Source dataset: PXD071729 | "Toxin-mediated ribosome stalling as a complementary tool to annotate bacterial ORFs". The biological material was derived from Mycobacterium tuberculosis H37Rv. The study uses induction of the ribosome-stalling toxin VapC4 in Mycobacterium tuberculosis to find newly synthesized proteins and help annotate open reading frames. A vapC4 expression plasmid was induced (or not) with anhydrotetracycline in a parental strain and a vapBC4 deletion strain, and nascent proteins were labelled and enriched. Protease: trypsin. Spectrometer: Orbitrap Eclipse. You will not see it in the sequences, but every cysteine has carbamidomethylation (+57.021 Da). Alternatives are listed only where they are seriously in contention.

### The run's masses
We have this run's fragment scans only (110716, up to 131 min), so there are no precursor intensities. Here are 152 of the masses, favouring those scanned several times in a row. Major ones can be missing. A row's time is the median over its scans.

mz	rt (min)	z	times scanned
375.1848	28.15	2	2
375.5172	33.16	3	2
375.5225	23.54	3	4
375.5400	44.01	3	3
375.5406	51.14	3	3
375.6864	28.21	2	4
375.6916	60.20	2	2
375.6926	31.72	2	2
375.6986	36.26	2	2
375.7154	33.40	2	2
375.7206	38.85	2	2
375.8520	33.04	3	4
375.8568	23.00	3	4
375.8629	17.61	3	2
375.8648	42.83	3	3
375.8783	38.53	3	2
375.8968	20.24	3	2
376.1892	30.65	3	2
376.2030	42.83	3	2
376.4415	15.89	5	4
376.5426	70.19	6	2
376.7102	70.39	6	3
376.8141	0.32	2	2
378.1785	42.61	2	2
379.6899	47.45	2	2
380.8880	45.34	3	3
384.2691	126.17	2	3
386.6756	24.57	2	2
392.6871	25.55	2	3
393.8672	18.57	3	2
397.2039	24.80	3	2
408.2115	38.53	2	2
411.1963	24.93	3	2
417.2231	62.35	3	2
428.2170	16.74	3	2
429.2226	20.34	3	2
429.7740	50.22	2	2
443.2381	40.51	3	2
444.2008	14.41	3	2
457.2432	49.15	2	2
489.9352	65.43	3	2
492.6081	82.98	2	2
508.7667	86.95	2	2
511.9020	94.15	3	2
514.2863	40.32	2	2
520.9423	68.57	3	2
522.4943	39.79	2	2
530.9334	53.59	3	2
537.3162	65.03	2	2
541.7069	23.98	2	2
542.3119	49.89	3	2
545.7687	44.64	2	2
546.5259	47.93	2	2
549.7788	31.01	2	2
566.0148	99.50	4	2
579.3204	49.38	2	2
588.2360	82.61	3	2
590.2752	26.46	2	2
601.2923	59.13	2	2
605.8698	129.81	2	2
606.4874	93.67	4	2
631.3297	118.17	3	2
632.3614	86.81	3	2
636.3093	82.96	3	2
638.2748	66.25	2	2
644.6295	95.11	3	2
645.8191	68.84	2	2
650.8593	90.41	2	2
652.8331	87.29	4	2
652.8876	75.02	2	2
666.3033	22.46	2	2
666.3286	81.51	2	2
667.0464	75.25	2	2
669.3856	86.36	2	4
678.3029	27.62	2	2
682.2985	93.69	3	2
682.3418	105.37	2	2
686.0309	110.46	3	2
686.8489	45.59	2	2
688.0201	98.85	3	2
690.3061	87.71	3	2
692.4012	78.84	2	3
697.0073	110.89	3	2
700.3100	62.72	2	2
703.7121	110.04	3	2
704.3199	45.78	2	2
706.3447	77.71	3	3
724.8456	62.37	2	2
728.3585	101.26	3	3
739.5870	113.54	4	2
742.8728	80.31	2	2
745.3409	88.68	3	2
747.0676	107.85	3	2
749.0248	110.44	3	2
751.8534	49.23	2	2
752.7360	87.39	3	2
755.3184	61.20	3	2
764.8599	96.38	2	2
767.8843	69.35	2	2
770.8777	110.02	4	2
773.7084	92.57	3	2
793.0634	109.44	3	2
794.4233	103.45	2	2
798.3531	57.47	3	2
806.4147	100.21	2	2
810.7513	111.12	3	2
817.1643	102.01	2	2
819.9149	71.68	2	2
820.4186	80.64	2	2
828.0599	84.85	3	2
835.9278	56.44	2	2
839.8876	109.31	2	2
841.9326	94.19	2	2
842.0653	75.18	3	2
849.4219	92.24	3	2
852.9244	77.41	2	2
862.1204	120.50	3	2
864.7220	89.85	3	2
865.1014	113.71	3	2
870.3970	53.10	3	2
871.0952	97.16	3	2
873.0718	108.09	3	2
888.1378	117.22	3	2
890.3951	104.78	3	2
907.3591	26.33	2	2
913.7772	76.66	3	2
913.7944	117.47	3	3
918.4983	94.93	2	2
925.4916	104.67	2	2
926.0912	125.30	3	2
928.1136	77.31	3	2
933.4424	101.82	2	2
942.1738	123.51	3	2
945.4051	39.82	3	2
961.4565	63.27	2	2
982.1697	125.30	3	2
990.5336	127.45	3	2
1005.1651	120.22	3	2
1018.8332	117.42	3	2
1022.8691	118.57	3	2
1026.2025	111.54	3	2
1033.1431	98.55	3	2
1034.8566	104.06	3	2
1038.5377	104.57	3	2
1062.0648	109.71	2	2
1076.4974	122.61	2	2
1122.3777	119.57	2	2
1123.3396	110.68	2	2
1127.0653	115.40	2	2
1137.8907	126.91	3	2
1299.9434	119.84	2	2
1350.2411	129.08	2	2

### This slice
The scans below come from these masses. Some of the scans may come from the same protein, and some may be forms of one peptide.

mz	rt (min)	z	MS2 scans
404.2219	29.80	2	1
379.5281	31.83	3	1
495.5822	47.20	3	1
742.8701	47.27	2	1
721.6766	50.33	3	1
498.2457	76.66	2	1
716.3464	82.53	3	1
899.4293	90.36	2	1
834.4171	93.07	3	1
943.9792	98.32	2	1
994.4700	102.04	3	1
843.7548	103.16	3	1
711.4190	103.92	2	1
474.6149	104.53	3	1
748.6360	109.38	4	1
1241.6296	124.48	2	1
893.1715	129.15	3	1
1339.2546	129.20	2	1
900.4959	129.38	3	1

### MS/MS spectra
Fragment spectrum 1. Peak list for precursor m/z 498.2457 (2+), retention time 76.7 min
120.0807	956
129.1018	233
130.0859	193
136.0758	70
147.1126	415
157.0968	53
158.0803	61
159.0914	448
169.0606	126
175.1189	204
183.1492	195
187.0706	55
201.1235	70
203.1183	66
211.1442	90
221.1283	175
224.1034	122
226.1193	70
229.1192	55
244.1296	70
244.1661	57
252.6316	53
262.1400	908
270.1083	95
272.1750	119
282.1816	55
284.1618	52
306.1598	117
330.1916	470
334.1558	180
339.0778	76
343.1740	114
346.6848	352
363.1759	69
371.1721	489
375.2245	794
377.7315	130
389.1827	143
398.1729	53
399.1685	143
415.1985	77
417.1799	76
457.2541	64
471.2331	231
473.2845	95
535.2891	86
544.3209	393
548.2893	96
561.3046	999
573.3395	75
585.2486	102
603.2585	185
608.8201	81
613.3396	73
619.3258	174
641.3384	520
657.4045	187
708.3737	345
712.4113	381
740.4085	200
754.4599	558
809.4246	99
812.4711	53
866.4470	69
Peaks accounted for: {"y1 +K": 147.1126, "y2 +D": 262.1400, "y3 +L": 375.2245, "y4 +W": 561.3046, "y5 +F": 708.3737, "y6 +T": 809.4246, "y7 +G": 866.4470, "b2 +EG": 187.0706, "y1-H2O": 129.1018, "y1-NH3": 130.0859, "y2-H2O": 244.1296, "b2-H2O": 169.0606, "b3-H2O": 270.1083, "b4-H2O": 417.1799, "b5-H2O": 603.2585, "int. LD-CO": 201.1235, "int. LD": 229.1192, "int. FW-CO": 306.1598, "int. FW": 334.1558, "int. WLD": 415.1985, "int. TFWL": 548.2893, "immonium F": 120.0807, "immonium W": 159.0914}
Proposed peptide: EGTFWLDK 0.99
Source protein: NADH-quinone oxidoreductase subunit F (nuoF, P9WIV7)

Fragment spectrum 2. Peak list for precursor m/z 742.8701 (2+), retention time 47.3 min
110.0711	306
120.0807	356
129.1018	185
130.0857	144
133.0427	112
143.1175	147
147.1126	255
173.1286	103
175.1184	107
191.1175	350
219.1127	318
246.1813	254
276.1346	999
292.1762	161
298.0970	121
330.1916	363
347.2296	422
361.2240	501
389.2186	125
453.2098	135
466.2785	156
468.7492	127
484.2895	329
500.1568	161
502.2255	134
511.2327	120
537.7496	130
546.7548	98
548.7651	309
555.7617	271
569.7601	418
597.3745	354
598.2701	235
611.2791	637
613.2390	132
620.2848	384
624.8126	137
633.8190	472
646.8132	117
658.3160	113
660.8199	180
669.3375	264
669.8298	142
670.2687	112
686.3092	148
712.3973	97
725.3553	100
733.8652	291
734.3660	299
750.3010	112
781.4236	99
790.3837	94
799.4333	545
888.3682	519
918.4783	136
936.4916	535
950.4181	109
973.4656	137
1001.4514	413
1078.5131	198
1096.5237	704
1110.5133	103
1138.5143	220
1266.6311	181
Peaks accounted for: {"y1 +K": 147.1126, "y2 +V": 246.1813, "y3 +T": 347.2296, "y4 +H": 484.2895, "y5 +I": 597.3745, "y6 +D": 712.3973, "y7 +S": 799.4333, "y8 +H": 936.4916, "y8 2+": 468.7492, "y9 +C": 1096.5237, "y9 2+": 548.7651, "y11 +GI": 1266.6311, "y11 2+": 633.8190, "y12 2+ +A": 669.3375, "b2 +FA": 219.1127, "b3 +G": 276.1346, "b4 +I": 389.2186, "b6 +CH": 686.3092, "b8 +SD": 888.3682, "b9 +I": 1001.4514, "b10 +H": 1138.5143, "b10 2+": 569.7601, "b11 2+ +T": 620.2848, "y1-H2O": 129.1018, "y1-NH3": 130.0857, "y4-H2O": 466.2785, "y7-H2O": 781.4236, "y8-H2O": 918.4783, "y9-H2O": 1078.5131, "y11-H2O 2+": 624.8126, "b11-H2O 2+": 611.2791, "a2": 191.1175, "a4": 361.2240, "a6": 658.3160, "a10": 1110.5133, "precursor-H2O 2+": 733.8652, "int. CH": 298.0970, "int. HSDI": 453.2098, "int. CHSD": 500.1568, "immonium H": 110.0711, "immonium F": 120.0807, "immonium C(cam)": 133.0427, "precursor-H2O 2+ iso1": 734.3660}
Proposed peptide: FAGICHSDIHTVK 0.99
Source protein: NADP-dependent alcohol dehydrogenase C (adhC, P9WQC5)

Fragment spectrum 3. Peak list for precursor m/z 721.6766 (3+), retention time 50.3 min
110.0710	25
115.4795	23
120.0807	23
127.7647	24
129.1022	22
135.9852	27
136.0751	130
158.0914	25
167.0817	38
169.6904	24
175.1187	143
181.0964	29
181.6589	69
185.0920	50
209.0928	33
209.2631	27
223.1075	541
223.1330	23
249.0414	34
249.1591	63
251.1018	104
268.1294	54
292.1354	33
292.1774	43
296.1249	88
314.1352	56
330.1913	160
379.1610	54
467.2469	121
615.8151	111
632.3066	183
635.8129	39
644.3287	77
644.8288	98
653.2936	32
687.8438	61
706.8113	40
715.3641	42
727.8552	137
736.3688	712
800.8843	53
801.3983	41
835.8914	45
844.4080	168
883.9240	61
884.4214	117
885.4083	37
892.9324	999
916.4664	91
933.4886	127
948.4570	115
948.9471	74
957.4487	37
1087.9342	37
Peaks accounted for: {"y1 +R": 175.1187, "y7": 933.4886, "y7 2+": 467.2469, "y10 2+ +PAE": 615.8151, "y11 2+ +G": 644.3287, "y12 2+ +S": 687.8438, "y13 2+ +P": 736.3688, "y14 2+ +E": 800.8843, "y15 2+ +S": 844.4080, "y16 2+ +P": 892.9324, "b2 +SY": 251.1018, "b3 +Q": 379.1610, "y1-NH3": 158.0914, "y7-NH3": 916.4664, "y11-NH3 2+": 635.8129, "y13-NH3 2+": 727.8552, "y15-NH3 2+": 835.8914, "y16-H2O 2+": 883.9240, "y16-NH3 2+": 884.4214, "y17-NH3 2+": 948.4570, "a2": 223.1075, "int. PS-H2O": 167.0817, "int. PS": 185.0920, "int. PSE-H2O": 296.1249, "int. PSE": 314.1352, "immonium Y": 136.0751, "y11 2+ iso1": 644.8288}
Proposed peptide: SYQPSEPSGPAEPVNRYER 0.99
Source protein: DUF6542 domain-containing protein (Rv1111c, O86351)

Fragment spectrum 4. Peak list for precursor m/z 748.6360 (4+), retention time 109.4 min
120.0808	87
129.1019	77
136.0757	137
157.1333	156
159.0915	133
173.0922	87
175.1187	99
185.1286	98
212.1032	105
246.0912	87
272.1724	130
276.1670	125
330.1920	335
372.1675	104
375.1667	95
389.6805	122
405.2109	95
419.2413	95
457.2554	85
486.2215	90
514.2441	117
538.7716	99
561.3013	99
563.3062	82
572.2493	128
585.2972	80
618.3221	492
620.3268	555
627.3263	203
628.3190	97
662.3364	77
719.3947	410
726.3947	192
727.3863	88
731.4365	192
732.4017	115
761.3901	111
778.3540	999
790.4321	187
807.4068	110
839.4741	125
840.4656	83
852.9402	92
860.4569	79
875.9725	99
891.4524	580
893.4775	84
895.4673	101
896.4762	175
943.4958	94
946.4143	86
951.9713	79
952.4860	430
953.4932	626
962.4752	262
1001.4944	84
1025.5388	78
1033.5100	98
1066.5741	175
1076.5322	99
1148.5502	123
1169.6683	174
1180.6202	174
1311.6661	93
Peaks accounted for: {"y5": 563.3062, "y6 +G": 620.3268, "y7 +V": 719.3947, "y8 +A": 790.4321, "y18 2+": 875.9725, "b5": 572.2493, "b8 +PNY": 946.4143, "b18 2+": 951.9713, "b19 2+ +V": 1001.4944, "y1-H2O": 129.1019, "a2": 173.0922, "immonium Y": 136.0757, "immonium W": 159.0915}
Proposed peptide: AEWGQPNYPVVPGHEIAGVVTAVGSEVTK 0.90
Source protein: NADP-dependent alcohol dehydrogenase C (adhC, P9WQC5)
Further peaks fit a co-eluting peptide: AWQQIVLGEADAAICGGVETR [z=3] - y1 175.1187, y2 276.1670, y3 405.2109, b4 514.2441, y5 561.3013, y6 618.3221, b5 627.3263, b6 726.3947, y7 778.3540, b7 839.4741, y9 962.4752, b9 1025.5388, y10 1033.5100

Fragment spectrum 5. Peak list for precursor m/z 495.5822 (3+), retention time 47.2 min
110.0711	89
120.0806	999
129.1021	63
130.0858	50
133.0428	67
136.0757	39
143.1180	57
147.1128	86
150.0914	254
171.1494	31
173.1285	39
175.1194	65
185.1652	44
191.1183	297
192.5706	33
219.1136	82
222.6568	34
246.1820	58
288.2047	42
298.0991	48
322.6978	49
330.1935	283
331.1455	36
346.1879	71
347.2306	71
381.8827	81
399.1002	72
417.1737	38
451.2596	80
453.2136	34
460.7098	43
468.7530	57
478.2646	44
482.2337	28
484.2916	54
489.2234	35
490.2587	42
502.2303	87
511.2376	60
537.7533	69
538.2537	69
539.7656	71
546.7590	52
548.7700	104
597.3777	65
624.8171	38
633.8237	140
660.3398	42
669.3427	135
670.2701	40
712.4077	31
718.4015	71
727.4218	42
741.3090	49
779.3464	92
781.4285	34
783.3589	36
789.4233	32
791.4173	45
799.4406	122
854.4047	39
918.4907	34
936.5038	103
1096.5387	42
The same neutral mass as scan 2, at another charge and at about the same time. Recurring here: scan 2's y6, y7, y8, y8 2+, y9, y9 2+, y11 2+ and y12 2+.
Peaks accounted for: {"y1 +K": 147.1128, "y2 +V": 246.1820, "y3 +T": 347.2306, "y4 +H": 484.2916, "y5 +I": 597.3777, "y6 +D": 712.4077, "y7 +S": 799.4406, "y8 +H": 936.5038, "y8 2+": 468.7530, "y9 +C": 1096.5387, "y9 2+": 548.7700, "y11 2+ +GI": 633.8237, "y12 2+ +A": 669.3427, "b2 +FA": 219.1136, "y1-H2O": 129.1021, "y1-NH3": 130.0858, "y7-H2O": 781.4285, "y8-H2O": 918.4907, "y9-H2O 2+": 539.7656, "y11-H2O 2+": 624.8171, "y12-H2O 2+": 660.3398, "a2": 191.1183, "int. CH": 298.0991, "int. GIC": 331.1455, "int. HSDI": 453.2136, "immonium H": 110.0711, "immonium F": 120.0806, "immonium C(cam)": 133.0428}
Proposed peptide: FAGICHSDIHTVK 0.99
Source protein: NADP-dependent alcohol dehydrogenase C (adhC, P9WQC5)

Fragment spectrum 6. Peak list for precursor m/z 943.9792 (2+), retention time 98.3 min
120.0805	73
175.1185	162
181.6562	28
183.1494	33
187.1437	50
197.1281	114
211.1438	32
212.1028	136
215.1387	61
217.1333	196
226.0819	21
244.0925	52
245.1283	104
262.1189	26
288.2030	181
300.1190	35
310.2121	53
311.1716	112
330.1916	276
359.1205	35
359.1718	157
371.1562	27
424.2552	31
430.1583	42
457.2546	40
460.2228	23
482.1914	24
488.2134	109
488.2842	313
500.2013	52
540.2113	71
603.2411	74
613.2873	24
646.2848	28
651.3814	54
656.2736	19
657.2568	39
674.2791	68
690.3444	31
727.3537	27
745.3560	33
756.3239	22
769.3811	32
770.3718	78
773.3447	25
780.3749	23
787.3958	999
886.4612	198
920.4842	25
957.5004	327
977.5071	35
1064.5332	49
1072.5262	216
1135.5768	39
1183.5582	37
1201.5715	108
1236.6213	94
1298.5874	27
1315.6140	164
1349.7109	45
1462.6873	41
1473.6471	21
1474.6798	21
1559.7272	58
Peaks accounted for: {"y1 +R": 175.1185, "y2 +L": 288.2030, "y4 +AE": 488.2842, "y6 +SD": 690.3444, "y7 +P": 787.3958, "y8 +V": 886.4612, "y9 +A": 957.5004, "y10 +D": 1072.5262, "y11 +E": 1201.5715, "y12 +N": 1315.6140, "y13 +F": 1462.6873, "y14 +P": 1559.7272, "y14 2+": 780.3749, "b2 +LT": 215.1387, "y7-H2O": 769.3811, "y7-NH3": 770.3718, "y11-H2O": 1183.5582, "y12-NH3": 1298.5874, "b2-H2O": 197.1281, "b3-H2O": 310.2121, "a2": 187.1437, "int. LP-CO": 183.1494, "int. LP": 211.1438, "int. PF-CO": 217.1333, "int. NE-H2O": 226.0819, "int. NE": 244.0925, "int. PF": 245.1283, "int. FN": 262.1189, "int. PSD": 300.1190, "int. NED": 359.1205, "int. PFN": 359.1718, "int. PSDA": 371.1562, "int. NEDA": 430.1583, "int. PFNE": 488.2134, "int. PSDAE": 500.2013, "int. PFNED": 603.2411, "int. PSDAEL": 613.2873, "int. PFNEDA": 674.2791, "immonium F": 120.0805}
Proposed peptide: LTLPFNEDAVPSDAELR 0.99
Source protein: Bacterial proteasome activator (bpa, P9WKX3)
Further peaks fit a co-eluting peptide: ILPNVITASGPGDLYTVR [z=2] - y5 651.3814, y8 920.4842, y9 977.5071, y10 1064.5332, y11 1135.5768, y12 1236.6213, y13 1349.7109

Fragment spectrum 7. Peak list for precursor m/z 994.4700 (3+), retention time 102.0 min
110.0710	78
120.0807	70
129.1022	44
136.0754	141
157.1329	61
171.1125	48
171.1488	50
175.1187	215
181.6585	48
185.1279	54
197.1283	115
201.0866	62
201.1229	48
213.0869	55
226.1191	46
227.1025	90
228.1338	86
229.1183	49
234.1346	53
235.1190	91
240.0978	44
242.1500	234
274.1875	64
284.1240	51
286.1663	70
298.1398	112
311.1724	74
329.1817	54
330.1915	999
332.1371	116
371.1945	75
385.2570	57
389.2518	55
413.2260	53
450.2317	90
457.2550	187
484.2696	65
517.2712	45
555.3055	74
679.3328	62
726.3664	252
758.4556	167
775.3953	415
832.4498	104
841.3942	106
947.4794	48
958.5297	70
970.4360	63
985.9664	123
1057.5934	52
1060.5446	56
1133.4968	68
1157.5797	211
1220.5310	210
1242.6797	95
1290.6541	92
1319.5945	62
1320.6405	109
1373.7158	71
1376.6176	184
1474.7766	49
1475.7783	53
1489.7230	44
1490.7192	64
Peaks accounted for: {"y1 +R": 175.1187, "y3 +TH": 413.2260, "y4 +A": 484.2696, "y5 +A": 555.3055, "y7 +GN": 726.3664, "y8 +D": 841.3942, "y9 +E": 970.4360, "y10 +Y": 1133.4968, "y11 +S": 1220.5310, "y12 +V": 1319.5945, "y13 +G": 1376.6176, "y14 +L": 1489.7230, "b3 +AAV": 242.1500, "b12": 1157.5797, "int. AVG": 228.1338, "int. GPE": 284.1240, "int. PEA": 298.1398, "immonium H": 110.0710, "immonium F": 120.0807, "immonium Y": 136.0754, "y14 iso1": 1490.7192}
Proposed peptide: AAVVEFSGPEAVGDYLGVSYEDGNAATHR 0.99
Source protein: Uncharacterized protein Rv0877 (Rv0877, P9WKR3)

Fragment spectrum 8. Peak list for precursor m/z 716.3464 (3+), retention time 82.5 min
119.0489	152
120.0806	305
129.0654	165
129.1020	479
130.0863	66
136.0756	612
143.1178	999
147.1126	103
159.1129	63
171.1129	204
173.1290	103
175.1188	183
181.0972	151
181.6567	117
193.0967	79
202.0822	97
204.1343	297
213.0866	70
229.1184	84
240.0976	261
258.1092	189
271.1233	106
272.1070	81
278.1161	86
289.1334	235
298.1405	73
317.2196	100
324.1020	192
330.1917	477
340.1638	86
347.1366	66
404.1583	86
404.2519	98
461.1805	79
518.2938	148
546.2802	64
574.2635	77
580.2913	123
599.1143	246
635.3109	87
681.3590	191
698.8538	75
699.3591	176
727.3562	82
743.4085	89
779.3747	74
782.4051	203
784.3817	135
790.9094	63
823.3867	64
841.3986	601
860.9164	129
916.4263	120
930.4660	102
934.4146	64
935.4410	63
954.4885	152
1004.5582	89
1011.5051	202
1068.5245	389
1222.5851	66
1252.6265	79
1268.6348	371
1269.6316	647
Peaks accounted for: {"y1 +K": 147.1126, "y2 +G": 204.1343, "y3 +I": 317.2196, "y3 2+": 159.1129, "y4 +S": 404.2519, "y5 +N": 518.2938, "y6 +Y": 681.3590, "y7 +T": 782.4051, "y12": 1268.6348, "b2 +GI": 171.1129, "y1-H2O": 129.1020, "y1-NH3": 130.0863, "a2": 143.1178, "int. PGAN": 340.1638, "immonium F": 120.0806, "immonium Y": 136.0756}
Proposed peptide: GIEQYCKPGANFTYNSIGK 0.99
Source protein: NADP-dependent alcohol dehydrogenase C (adhC, P9WQC5)

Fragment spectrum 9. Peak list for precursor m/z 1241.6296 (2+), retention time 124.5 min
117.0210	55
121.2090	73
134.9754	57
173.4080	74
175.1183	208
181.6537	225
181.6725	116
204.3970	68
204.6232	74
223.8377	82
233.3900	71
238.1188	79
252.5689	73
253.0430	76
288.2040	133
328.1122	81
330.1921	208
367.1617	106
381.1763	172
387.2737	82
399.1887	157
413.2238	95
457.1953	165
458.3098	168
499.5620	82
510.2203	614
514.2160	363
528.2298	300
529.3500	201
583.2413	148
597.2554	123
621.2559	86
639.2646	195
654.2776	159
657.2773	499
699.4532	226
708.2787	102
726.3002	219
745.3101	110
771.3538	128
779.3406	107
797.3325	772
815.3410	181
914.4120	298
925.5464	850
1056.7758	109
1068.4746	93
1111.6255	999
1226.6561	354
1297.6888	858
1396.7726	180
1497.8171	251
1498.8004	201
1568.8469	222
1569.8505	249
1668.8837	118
Peaks accounted for: {"y1 +R": 175.1183, "y2 +L": 288.2040, "y3 +V": 387.2737, "y4 +A": 458.3098, "y5 +A": 529.3500, "y7 +GL": 699.4532, "y9 +PE": 925.5464, "y10 +W": 1111.6255, "y11 +D": 1226.6561, "y12 +A": 1297.6888, "y13 +V": 1396.7726, "y14 +T": 1497.8171, "y15 +A": 1568.8469, "b4": 399.1887, "b5 +E": 528.2298, "b6 +E": 657.2773, "b8 +SA": 815.3410, "b9 +V": 914.4120, "b4-H2O": 381.1763, "b5-H2O": 510.2203, "b6-H2O": 639.2646, "b7-H2O": 726.3002, "b8-H2O": 797.3325, "b11-H2O": 1068.4746, "int. PTEE": 457.1953, "y15 iso1": 1569.8505}
Proposed peptide: [+42.0106]-TGPTEESAVATVADWPEGLAAVLR 0.99
Source protein: Uncharacterized protein Rv0877 (Rv0877, P9WKR3)

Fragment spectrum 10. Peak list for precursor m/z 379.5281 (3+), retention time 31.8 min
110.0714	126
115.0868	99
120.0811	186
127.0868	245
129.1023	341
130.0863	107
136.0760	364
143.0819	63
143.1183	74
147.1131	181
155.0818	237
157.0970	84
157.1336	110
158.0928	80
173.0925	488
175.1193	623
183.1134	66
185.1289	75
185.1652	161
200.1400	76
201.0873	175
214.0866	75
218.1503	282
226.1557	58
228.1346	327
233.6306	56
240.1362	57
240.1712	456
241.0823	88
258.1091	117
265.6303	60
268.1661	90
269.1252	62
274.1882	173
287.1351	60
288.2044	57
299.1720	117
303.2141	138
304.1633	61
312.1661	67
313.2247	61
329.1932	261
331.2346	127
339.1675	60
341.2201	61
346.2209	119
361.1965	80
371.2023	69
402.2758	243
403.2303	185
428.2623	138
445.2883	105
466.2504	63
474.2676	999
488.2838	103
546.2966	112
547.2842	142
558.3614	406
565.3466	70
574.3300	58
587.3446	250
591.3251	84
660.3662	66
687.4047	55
Peaks accounted for: nothing assigned
Proposed peptide: unassigned

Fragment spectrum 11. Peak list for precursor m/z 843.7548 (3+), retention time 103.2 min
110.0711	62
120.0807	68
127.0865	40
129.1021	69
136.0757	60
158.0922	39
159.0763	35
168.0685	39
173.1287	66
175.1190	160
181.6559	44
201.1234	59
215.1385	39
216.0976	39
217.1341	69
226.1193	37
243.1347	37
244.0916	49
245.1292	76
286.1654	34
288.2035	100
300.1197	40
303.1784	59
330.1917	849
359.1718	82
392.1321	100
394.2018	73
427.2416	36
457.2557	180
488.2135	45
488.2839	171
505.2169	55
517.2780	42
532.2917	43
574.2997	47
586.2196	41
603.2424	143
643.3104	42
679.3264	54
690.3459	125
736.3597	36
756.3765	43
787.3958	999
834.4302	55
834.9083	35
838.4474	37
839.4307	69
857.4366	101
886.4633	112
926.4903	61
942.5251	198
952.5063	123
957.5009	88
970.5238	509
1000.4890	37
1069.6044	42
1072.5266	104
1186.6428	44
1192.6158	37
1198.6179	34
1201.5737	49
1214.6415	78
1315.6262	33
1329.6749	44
Compared with scan 6, the neutral mass is about 642.30 Da heavier. The peaks in common include scan 6's y4, y6, y7, y8, y9, y10, y11 and y12. Shifted by that mass: that scan's b2 to 857.4366 (b7 here).
Peaks accounted for: {"y1 +R": 175.1190, "y2 +L": 288.2035, "y4 +AE": 488.2839, "y6 +SD": 690.3459, "y7 +P": 787.3958, "y7 2+": 394.2018, "y8 +V": 886.4633, "y9 +A": 957.5009, "y10 +D": 1072.5266, "y11 +E": 1201.5737, "y12 +N": 1315.6262, "b5": 643.3104, "b7 +LT": 857.4366, "b8 +L": 970.5238, "b10 +PF": 1214.6415, "y1-NH3": 158.0922, "b7-H2O": 839.4307, "b8-H2O": 952.5063, "a8": 942.5251, "a10": 1186.6428, "int. LT": 215.1385, "int. NE-CO": 216.0976, "int. PF-CO": 217.1341, "int. EL": 243.1347, "int. NE": 244.0916, "int. PF": 245.1292, "int. PSD": 300.1197, "int. PFN": 359.1718, "int. PFNE": 488.2135, "int. PFNED": 603.2424, "immonium F": 120.0807}
Proposed peptide: EELDRLTLPFNEDAVPSDAELR 0.98
Source protein: Bacterial proteasome activator (bpa, P9WKX3)

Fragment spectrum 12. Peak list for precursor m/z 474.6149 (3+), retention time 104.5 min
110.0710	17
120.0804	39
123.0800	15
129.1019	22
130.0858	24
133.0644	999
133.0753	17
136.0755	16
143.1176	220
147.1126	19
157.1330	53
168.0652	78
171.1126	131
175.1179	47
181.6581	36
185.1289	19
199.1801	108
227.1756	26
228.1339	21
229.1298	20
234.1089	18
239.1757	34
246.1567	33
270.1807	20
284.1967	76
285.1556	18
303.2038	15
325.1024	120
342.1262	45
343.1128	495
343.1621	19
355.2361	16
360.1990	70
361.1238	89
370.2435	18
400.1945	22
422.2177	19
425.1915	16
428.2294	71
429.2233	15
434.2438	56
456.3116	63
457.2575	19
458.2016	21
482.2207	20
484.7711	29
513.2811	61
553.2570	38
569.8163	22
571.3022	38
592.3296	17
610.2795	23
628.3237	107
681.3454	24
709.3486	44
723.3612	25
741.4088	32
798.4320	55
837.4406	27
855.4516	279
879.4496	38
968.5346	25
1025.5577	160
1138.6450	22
Peaks accounted for: {"y1 +K": 147.1126, "y3 +GV": 303.2038, "y4 +M": 434.2438, "y5 +H": 571.3022, "y6 +G": 628.3237, "y7 +L": 741.4088, "y8 +G": 798.4320, "y9 +G": 855.4516, "y9 2+": 428.2294, "y10 +L": 968.5346, "y10 2+": 484.7711, "y11 +G": 1025.5577, "y11 2+": 513.2811, "y12 +I": 1138.6450, "b2 +VA": 171.1126, "b3 +I": 284.1967, "y1-H2O": 129.1019, "y1-NH3": 130.0858, "a2": 143.1176, "int. GLG": 228.1339, "int. GLGG": 285.1556, "int. AIIG": 355.2361, "immonium H": 110.0710}
Proposed peptide: VAIIGLGGLGHMGVK 0.99
Source protein: NADP-dependent alcohol dehydrogenase C (adhC, P9WQC5)

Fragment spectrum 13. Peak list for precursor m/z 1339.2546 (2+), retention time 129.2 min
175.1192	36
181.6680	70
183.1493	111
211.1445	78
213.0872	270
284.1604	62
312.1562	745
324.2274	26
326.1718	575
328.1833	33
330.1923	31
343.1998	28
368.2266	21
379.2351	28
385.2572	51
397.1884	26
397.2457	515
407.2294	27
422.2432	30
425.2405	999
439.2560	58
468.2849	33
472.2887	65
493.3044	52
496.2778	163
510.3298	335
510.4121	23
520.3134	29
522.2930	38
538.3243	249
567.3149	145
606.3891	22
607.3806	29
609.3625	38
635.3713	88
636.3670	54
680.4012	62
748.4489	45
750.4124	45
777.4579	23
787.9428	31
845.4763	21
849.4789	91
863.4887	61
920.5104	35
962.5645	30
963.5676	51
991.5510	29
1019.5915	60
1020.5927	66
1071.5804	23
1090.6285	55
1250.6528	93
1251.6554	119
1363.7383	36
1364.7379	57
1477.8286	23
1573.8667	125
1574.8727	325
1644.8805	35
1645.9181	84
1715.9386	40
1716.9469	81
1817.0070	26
Peaks accounted for: {"y1 +R": 175.1192, "y3 +PL": 385.2572, "y4 +S": 472.2887, "y7 +TLY": 849.4789, "y9 +GI": 1019.5915, "y10 +A": 1090.6285, "y11 +C": 1250.6528, "y12 +L": 1363.7383, "y14 +PL": 1573.8667, "b2 +IP": 211.1445, "b3 +D": 326.1718, "b4 +V": 425.2405, "b5 +L": 538.3243, "b6 +P": 635.3713, "b8 +LD": 863.4887, "b9 +V": 962.5645, "b17": 1715.9386, "y3-NH3": 368.2266, "b4-H2O": 407.2294, "b5-H2O": 520.3134, "b8-H2O": 845.4763, "a2": 183.1493, "a4": 397.2457, "a5": 510.3298, "a6": 607.3806, "int. PD": 213.0872, "int. PDV": 312.1562, "int. LPL": 324.2274, "int. AGIT": 343.1998, "int. LPLD": 439.2560, "int. PLDVA": 496.2778, "int. PDVLP": 522.2930, "int. PLDVAA": 567.3149, "y9 iso1": 1020.5927, "y11 iso1": 1251.6554, "y12 iso1": 1364.7379, "b17 iso1": 1716.9469}
Proposed peptide: IPDVLPLDVAAPLLCAGITLYSPLR 0.99
Source protein: NADP-dependent alcohol dehydrogenase C (adhC, P9WQC5)

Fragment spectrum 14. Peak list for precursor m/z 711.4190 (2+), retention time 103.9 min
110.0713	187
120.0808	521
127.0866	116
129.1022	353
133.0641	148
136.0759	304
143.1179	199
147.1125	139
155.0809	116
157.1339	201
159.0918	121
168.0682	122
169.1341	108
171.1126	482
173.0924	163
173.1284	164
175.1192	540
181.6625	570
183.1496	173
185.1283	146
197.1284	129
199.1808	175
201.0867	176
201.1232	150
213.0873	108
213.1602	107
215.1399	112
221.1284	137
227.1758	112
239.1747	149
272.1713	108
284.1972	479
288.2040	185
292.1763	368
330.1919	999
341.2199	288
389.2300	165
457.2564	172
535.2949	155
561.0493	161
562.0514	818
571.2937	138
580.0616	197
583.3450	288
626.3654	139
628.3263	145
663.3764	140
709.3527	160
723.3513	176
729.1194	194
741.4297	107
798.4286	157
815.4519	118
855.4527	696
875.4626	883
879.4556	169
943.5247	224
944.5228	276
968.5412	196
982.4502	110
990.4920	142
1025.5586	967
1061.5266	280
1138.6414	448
The same neutral mass as scan 12, in a different charge state. Shared peaks include that scan's b3, y1, y6, y8, y9, y10, y11 and y12.
Peaks accounted for: {"y1 +K": 147.1125, "y6": 628.3263, "y8 +GL": 798.4286, "y9 +G": 855.4527, "y10 +L": 968.5412, "y11 +G": 1025.5586, "y12 +I": 1138.6414, "y13 2+ +I": 626.3654, "b2 +VA": 171.1126, "b3 +I": 284.1972, "y1-H2O": 129.1022, "a2": 143.1179, "int. IGLG": 341.2199, "immonium H": 110.0713}
Proposed peptide: VAIIGLGGLGHMGVK 0.99
Source protein: NADP-dependent alcohol dehydrogenase C (adhC, P9WQC5)

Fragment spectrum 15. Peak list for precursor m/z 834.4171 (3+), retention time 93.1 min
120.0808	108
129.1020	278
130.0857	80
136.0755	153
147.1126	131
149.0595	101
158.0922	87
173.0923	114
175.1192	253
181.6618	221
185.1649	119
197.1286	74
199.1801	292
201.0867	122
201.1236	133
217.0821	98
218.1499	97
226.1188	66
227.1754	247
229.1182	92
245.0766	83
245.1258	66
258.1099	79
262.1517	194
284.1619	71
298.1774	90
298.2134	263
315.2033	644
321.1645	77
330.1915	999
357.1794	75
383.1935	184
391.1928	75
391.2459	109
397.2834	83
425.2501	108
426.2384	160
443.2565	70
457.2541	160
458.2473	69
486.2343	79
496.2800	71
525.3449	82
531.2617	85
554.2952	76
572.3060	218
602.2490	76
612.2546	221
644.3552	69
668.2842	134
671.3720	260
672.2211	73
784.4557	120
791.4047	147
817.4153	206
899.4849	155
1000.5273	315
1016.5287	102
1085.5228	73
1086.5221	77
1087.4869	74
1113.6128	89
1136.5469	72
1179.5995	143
Peaks accounted for: {"y1 +K": 147.1126, "y2 +A": 218.1499, "y3 +P": 315.2033, "y4 +Q": 443.2565, "y5 +E": 572.3060, "y6 +V": 671.3720, "y7 +L": 784.4557, "y8 +D": 899.4849, "y9 +T": 1000.5273, "y10 +L": 1113.6128, "b2 +LI": 227.1754, "b3 +A": 298.2134, "b4 +V": 397.2834, "b5 +Q": 525.3449, "b10": 1085.5228, "y1-H2O": 129.1020, "y1-NH3": 130.0857, "y2-NH3": 201.1236, "y3-NH3": 298.1774, "y4-H2O": 425.2501, "y4-NH3": 426.2384, "y5-H2O": 554.2952, "a2": 199.1801, "int. VQE": 357.1794, "b10 iso1": 1086.5221}
Proposed peptide: LIAVQENDSDESSLTDLVEQPAK 0.99
Source protein: Bacterial proteasome activator (bpa, P9WKX3)

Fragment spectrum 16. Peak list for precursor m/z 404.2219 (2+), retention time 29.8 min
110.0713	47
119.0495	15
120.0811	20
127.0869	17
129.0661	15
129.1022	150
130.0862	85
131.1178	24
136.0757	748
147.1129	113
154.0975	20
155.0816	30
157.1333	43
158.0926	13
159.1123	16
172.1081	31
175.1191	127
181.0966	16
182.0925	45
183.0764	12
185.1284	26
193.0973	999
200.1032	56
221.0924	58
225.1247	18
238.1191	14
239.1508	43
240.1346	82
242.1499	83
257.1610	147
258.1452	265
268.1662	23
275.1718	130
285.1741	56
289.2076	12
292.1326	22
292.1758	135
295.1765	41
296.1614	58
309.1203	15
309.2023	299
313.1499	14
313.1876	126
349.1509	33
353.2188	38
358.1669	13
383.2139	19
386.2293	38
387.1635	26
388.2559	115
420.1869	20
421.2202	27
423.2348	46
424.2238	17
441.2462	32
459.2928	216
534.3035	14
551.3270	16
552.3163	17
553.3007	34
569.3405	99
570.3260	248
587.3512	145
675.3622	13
Peaks accounted for: {"y1 +K": 147.1129, "y2 +Q": 275.1718, "y3 +L": 388.2559, "y4 +A": 459.2928, "y5 +Q": 587.3512, "b2 +GY": 221.0924, "b3 +Q": 349.1509, "b4 +A": 420.1869, "y1-H2O": 129.1022, "y1-NH3": 130.0862, "y2-H2O": 257.1610, "y2-NH3": 258.1452, "y5-NH3": 570.3260, "a2": 193.0973, "int. AL-CO": 157.1333, "int. QA-CO": 172.1081, "int. AL": 185.1284, "int. QA": 200.1032, "int. LQ": 242.1499, "int. QAL": 313.1876, "int. QALQ": 441.2462, "immonium Y": 136.0757}
Proposed peptide: GYQALQK 0.99
Source protein: NADH-quinone oxidoreductase subunit F (nuoF, P9WIV7)

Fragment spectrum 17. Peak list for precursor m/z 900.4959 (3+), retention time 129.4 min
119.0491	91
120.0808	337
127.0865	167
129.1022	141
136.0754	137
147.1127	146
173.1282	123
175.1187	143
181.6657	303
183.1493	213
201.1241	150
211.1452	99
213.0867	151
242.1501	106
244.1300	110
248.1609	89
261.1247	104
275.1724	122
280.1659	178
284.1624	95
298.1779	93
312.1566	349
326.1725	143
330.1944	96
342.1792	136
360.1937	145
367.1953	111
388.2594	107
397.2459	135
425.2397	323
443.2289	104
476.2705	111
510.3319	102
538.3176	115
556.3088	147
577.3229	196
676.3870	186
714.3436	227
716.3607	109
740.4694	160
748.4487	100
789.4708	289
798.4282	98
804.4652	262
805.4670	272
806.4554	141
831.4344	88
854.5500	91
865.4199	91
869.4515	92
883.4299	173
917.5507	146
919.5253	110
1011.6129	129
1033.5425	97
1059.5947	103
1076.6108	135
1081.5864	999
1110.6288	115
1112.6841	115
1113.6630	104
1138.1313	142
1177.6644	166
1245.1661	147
Peaks accounted for: {"y1 +R": 175.1187, "y20 2+": 1081.5864, "y21 2+ +L": 1138.1313, "y23 2+ +DV": 1245.1661, "b2 +IP": 211.1452, "b3 +D": 326.1725, "b4 +V": 425.2397, "b5 +L": 538.3176, "b7 +PL": 748.4487, "a2": 183.1493, "a3": 298.1779, "a4": 397.2459, "a5": 510.3319, "int. VAA": 242.1501, "int. PDV": 312.1566, "immonium Y": 136.0754}
Proposed peptide: IPDVLPLDVAAPLLCAGITLYSPLR with a sodium ion in place of a proton (+21.982 Da) (unlocalised) 0.25
Source protein: NADP-dependent alcohol dehydrogenase C (adhC, P9WQC5), if the peptide is right

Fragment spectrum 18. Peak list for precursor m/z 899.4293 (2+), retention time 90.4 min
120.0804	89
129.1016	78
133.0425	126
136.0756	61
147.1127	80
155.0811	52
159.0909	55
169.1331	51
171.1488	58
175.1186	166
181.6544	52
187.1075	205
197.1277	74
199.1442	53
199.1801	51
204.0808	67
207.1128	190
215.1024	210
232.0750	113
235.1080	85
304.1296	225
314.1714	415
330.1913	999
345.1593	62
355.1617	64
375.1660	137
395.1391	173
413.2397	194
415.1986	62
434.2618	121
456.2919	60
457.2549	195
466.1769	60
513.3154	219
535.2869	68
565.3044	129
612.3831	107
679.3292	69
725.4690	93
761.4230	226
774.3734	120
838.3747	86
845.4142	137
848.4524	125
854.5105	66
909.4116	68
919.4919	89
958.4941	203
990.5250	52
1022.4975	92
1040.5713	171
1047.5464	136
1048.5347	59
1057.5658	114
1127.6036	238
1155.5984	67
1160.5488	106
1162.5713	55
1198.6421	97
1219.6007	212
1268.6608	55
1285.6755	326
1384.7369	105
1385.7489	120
Peaks accounted for: {"y1 +K": 147.1127, "y4 +SSI": 434.2618, "y5 +M": 565.3044, "y7 +PV": 761.4230, "y8 +S": 848.4524, "y9 +A": 919.4919, "y10 +A": 990.5250, "y11 +G": 1047.5464, "y12 +D": 1162.5713, "y13 +G": 1219.6007, "b2 +SF": 235.1080, "b3 +C": 395.1391, "b4 +A": 466.1769, "y1-H2O": 129.1016, "a2": 207.1128, "int. CAL": 345.1593, "int. SPVM": 415.1986, "immonium F": 120.0804, "immonium C(cam)": 133.0425}
Proposed peptide: SFCALGDGAASPVMSSIK 0.99
Source protein: NADH-quinone oxidoreductase subunit F (nuoF, P9WIV7)
Further peaks fit a co-eluting peptide: DVVVVSASGEEIVGPIAR [z=2] - y1 175.1186, b2 215.1024, b3 314.1714, b4 413.2397, y4 456.2919, y5 513.3154, y6 612.3831, y7 725.4690, y8 854.5105, y10 1040.5713, y11 1127.6036, y12 1198.6421, y13 1285.6755, y14 1384.7369

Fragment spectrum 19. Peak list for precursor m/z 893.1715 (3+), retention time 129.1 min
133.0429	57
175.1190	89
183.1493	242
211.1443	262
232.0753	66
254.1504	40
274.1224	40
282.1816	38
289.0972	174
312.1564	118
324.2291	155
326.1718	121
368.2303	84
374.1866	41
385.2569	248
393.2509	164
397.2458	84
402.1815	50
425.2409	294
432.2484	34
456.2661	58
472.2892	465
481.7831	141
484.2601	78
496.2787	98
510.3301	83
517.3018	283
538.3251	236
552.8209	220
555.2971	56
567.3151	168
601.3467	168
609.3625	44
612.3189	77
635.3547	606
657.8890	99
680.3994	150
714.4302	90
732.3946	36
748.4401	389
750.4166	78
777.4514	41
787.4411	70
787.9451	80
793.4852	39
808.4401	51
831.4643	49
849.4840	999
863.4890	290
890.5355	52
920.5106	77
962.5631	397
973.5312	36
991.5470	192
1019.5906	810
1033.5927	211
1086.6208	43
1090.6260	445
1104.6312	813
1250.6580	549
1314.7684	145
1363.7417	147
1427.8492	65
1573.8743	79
The same neutral mass as scan 13, in a different charge state and at about the same time. Recurring here: that scan's y3, y4, y7, y9, y10, y11, y12 and y14.
Peaks accounted for: {"y1 +R": 175.1190, "y3 +PL": 385.2569, "y4 +S": 472.2892, "y5 +Y": 635.3547, "y6 +L": 748.4401, "y7 +T": 849.4840, "y8 2+ +I": 481.7831, "y9 +G": 1019.5906, "y10 +A": 1090.6260, "y11 +C": 1250.6580, "y12 +L": 1363.7417, "y14 +PL": 1573.8743, "y14 2+": 787.4411, "b2 +IP": 211.1443, "b3 +D": 326.1718, "b4 +V": 425.2409, "b5 +L": 538.3251, "b8 +PLD": 863.4890, "b9 +V": 962.5631, "b10 +A": 1033.5927, "b11 +A": 1104.6312, "b13 +PL": 1314.7684, "b14 +L": 1427.8492, "y3-NH3": 368.2303, "b11-H2O": 1086.6208, "a2": 183.1493, "a4": 397.2458, "a5": 510.3301, "int. CA": 232.0753, "int. LC": 274.1224, "int. APL": 282.1816, "int. CAG": 289.0972, "int. PDV": 312.1564, "int. LPL": 324.2291, "int. LCAG": 402.1815, "int. PLLC": 484.2601, "int. PLDVA": 496.2787, "int. PLLCA": 555.2971, "int. PLDVAA": 567.3151, "int. PLLCAG": 612.3189, "immonium C(cam)": 133.0429, "y14 2+ iso1": 787.9451}
Proposed peptide: IPDVLPLDVAAPLLCAGITLYSPLR 0.98
Source protein: NADP-dependent alcohol dehydrogenase C (adhC, P9WQC5)

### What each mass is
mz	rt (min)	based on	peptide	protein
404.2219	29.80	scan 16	GYQALQK	nuoF
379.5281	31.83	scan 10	unknown	-
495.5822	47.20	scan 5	FAGICHSDIHTVK	adhC
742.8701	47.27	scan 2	FAGICHSDIHTVK	adhC
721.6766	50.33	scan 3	SYQPSEPSGPAEPVNRYER	DUF6542 domain-containing protein (O86351)
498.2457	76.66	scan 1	EGTFWLDK	nuoF
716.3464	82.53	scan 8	GIEQYCKPGANFTYNSIGK	adhC
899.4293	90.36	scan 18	SFCALGDGAASPVMSSIK	nuoF
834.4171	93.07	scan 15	LIAVQENDSDESSLTDLVEQPAK	bpa
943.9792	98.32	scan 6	LTLPFNEDAVPSDAELR	bpa
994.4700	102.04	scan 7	AAVVEFSGPEAVGDYLGVSYEDGNAATHR	Rv0877
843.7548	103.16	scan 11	EELDRLTLPFNEDAVPSDAELR	bpa
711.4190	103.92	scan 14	VAIIGLGGLGHMGVK	adhC
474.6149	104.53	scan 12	VAIIGLGGLGHMGVK	adhC
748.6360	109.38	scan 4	AEWGQPNYPVVPGHEIAGVVTAVGSEVTK	adhC
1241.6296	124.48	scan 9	[+42.0106]-TGPTEESAVATVADWPEGLAAVLR	Rv0877
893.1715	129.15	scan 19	IPDVLPLDVAAPLLCAGITLYSPLR	adhC
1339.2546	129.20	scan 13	IPDVLPLDVAAPLLCAGITLYSPLR	adhC
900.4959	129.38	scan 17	IPDVLPLDVAAPLLCAGITLYSPLR with a sodium ion in place of a proton (+21.982 Da); the site is not settled (only a guess)	adhC, if the peptide is right

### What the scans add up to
- Scans 1, 16 and 18: 3 peptides of NADH-quinone oxidoreductase subunit F (nuoF, P9WIV7). These scans cover residues 35-41, 361-368 and 397-414 of its 445 residues.
- Scans 2, 4, 5, 8, 12, 13, 14 and 19: 5 peptides of NADP-dependent alcohol dehydrogenase C (adhC, P9WQC5). These scans cover residues 37-78, 103-121, 144-168 and 178-192 of its 346 residues. Scan 17 may belong here too.
- Scans 6, 11 and 15: 3 peptides of Bacterial proteasome activator (bpa, P9WKX3). These scans cover residues 24-46 and 95-116 of its 174 residues.
- Scans 7 and 9: 2 peptides of Uncharacterized protein Rv0877 (Rv0877, P9WKR3). These scans cover residues 2-25 and 33-61 of its 262 residues.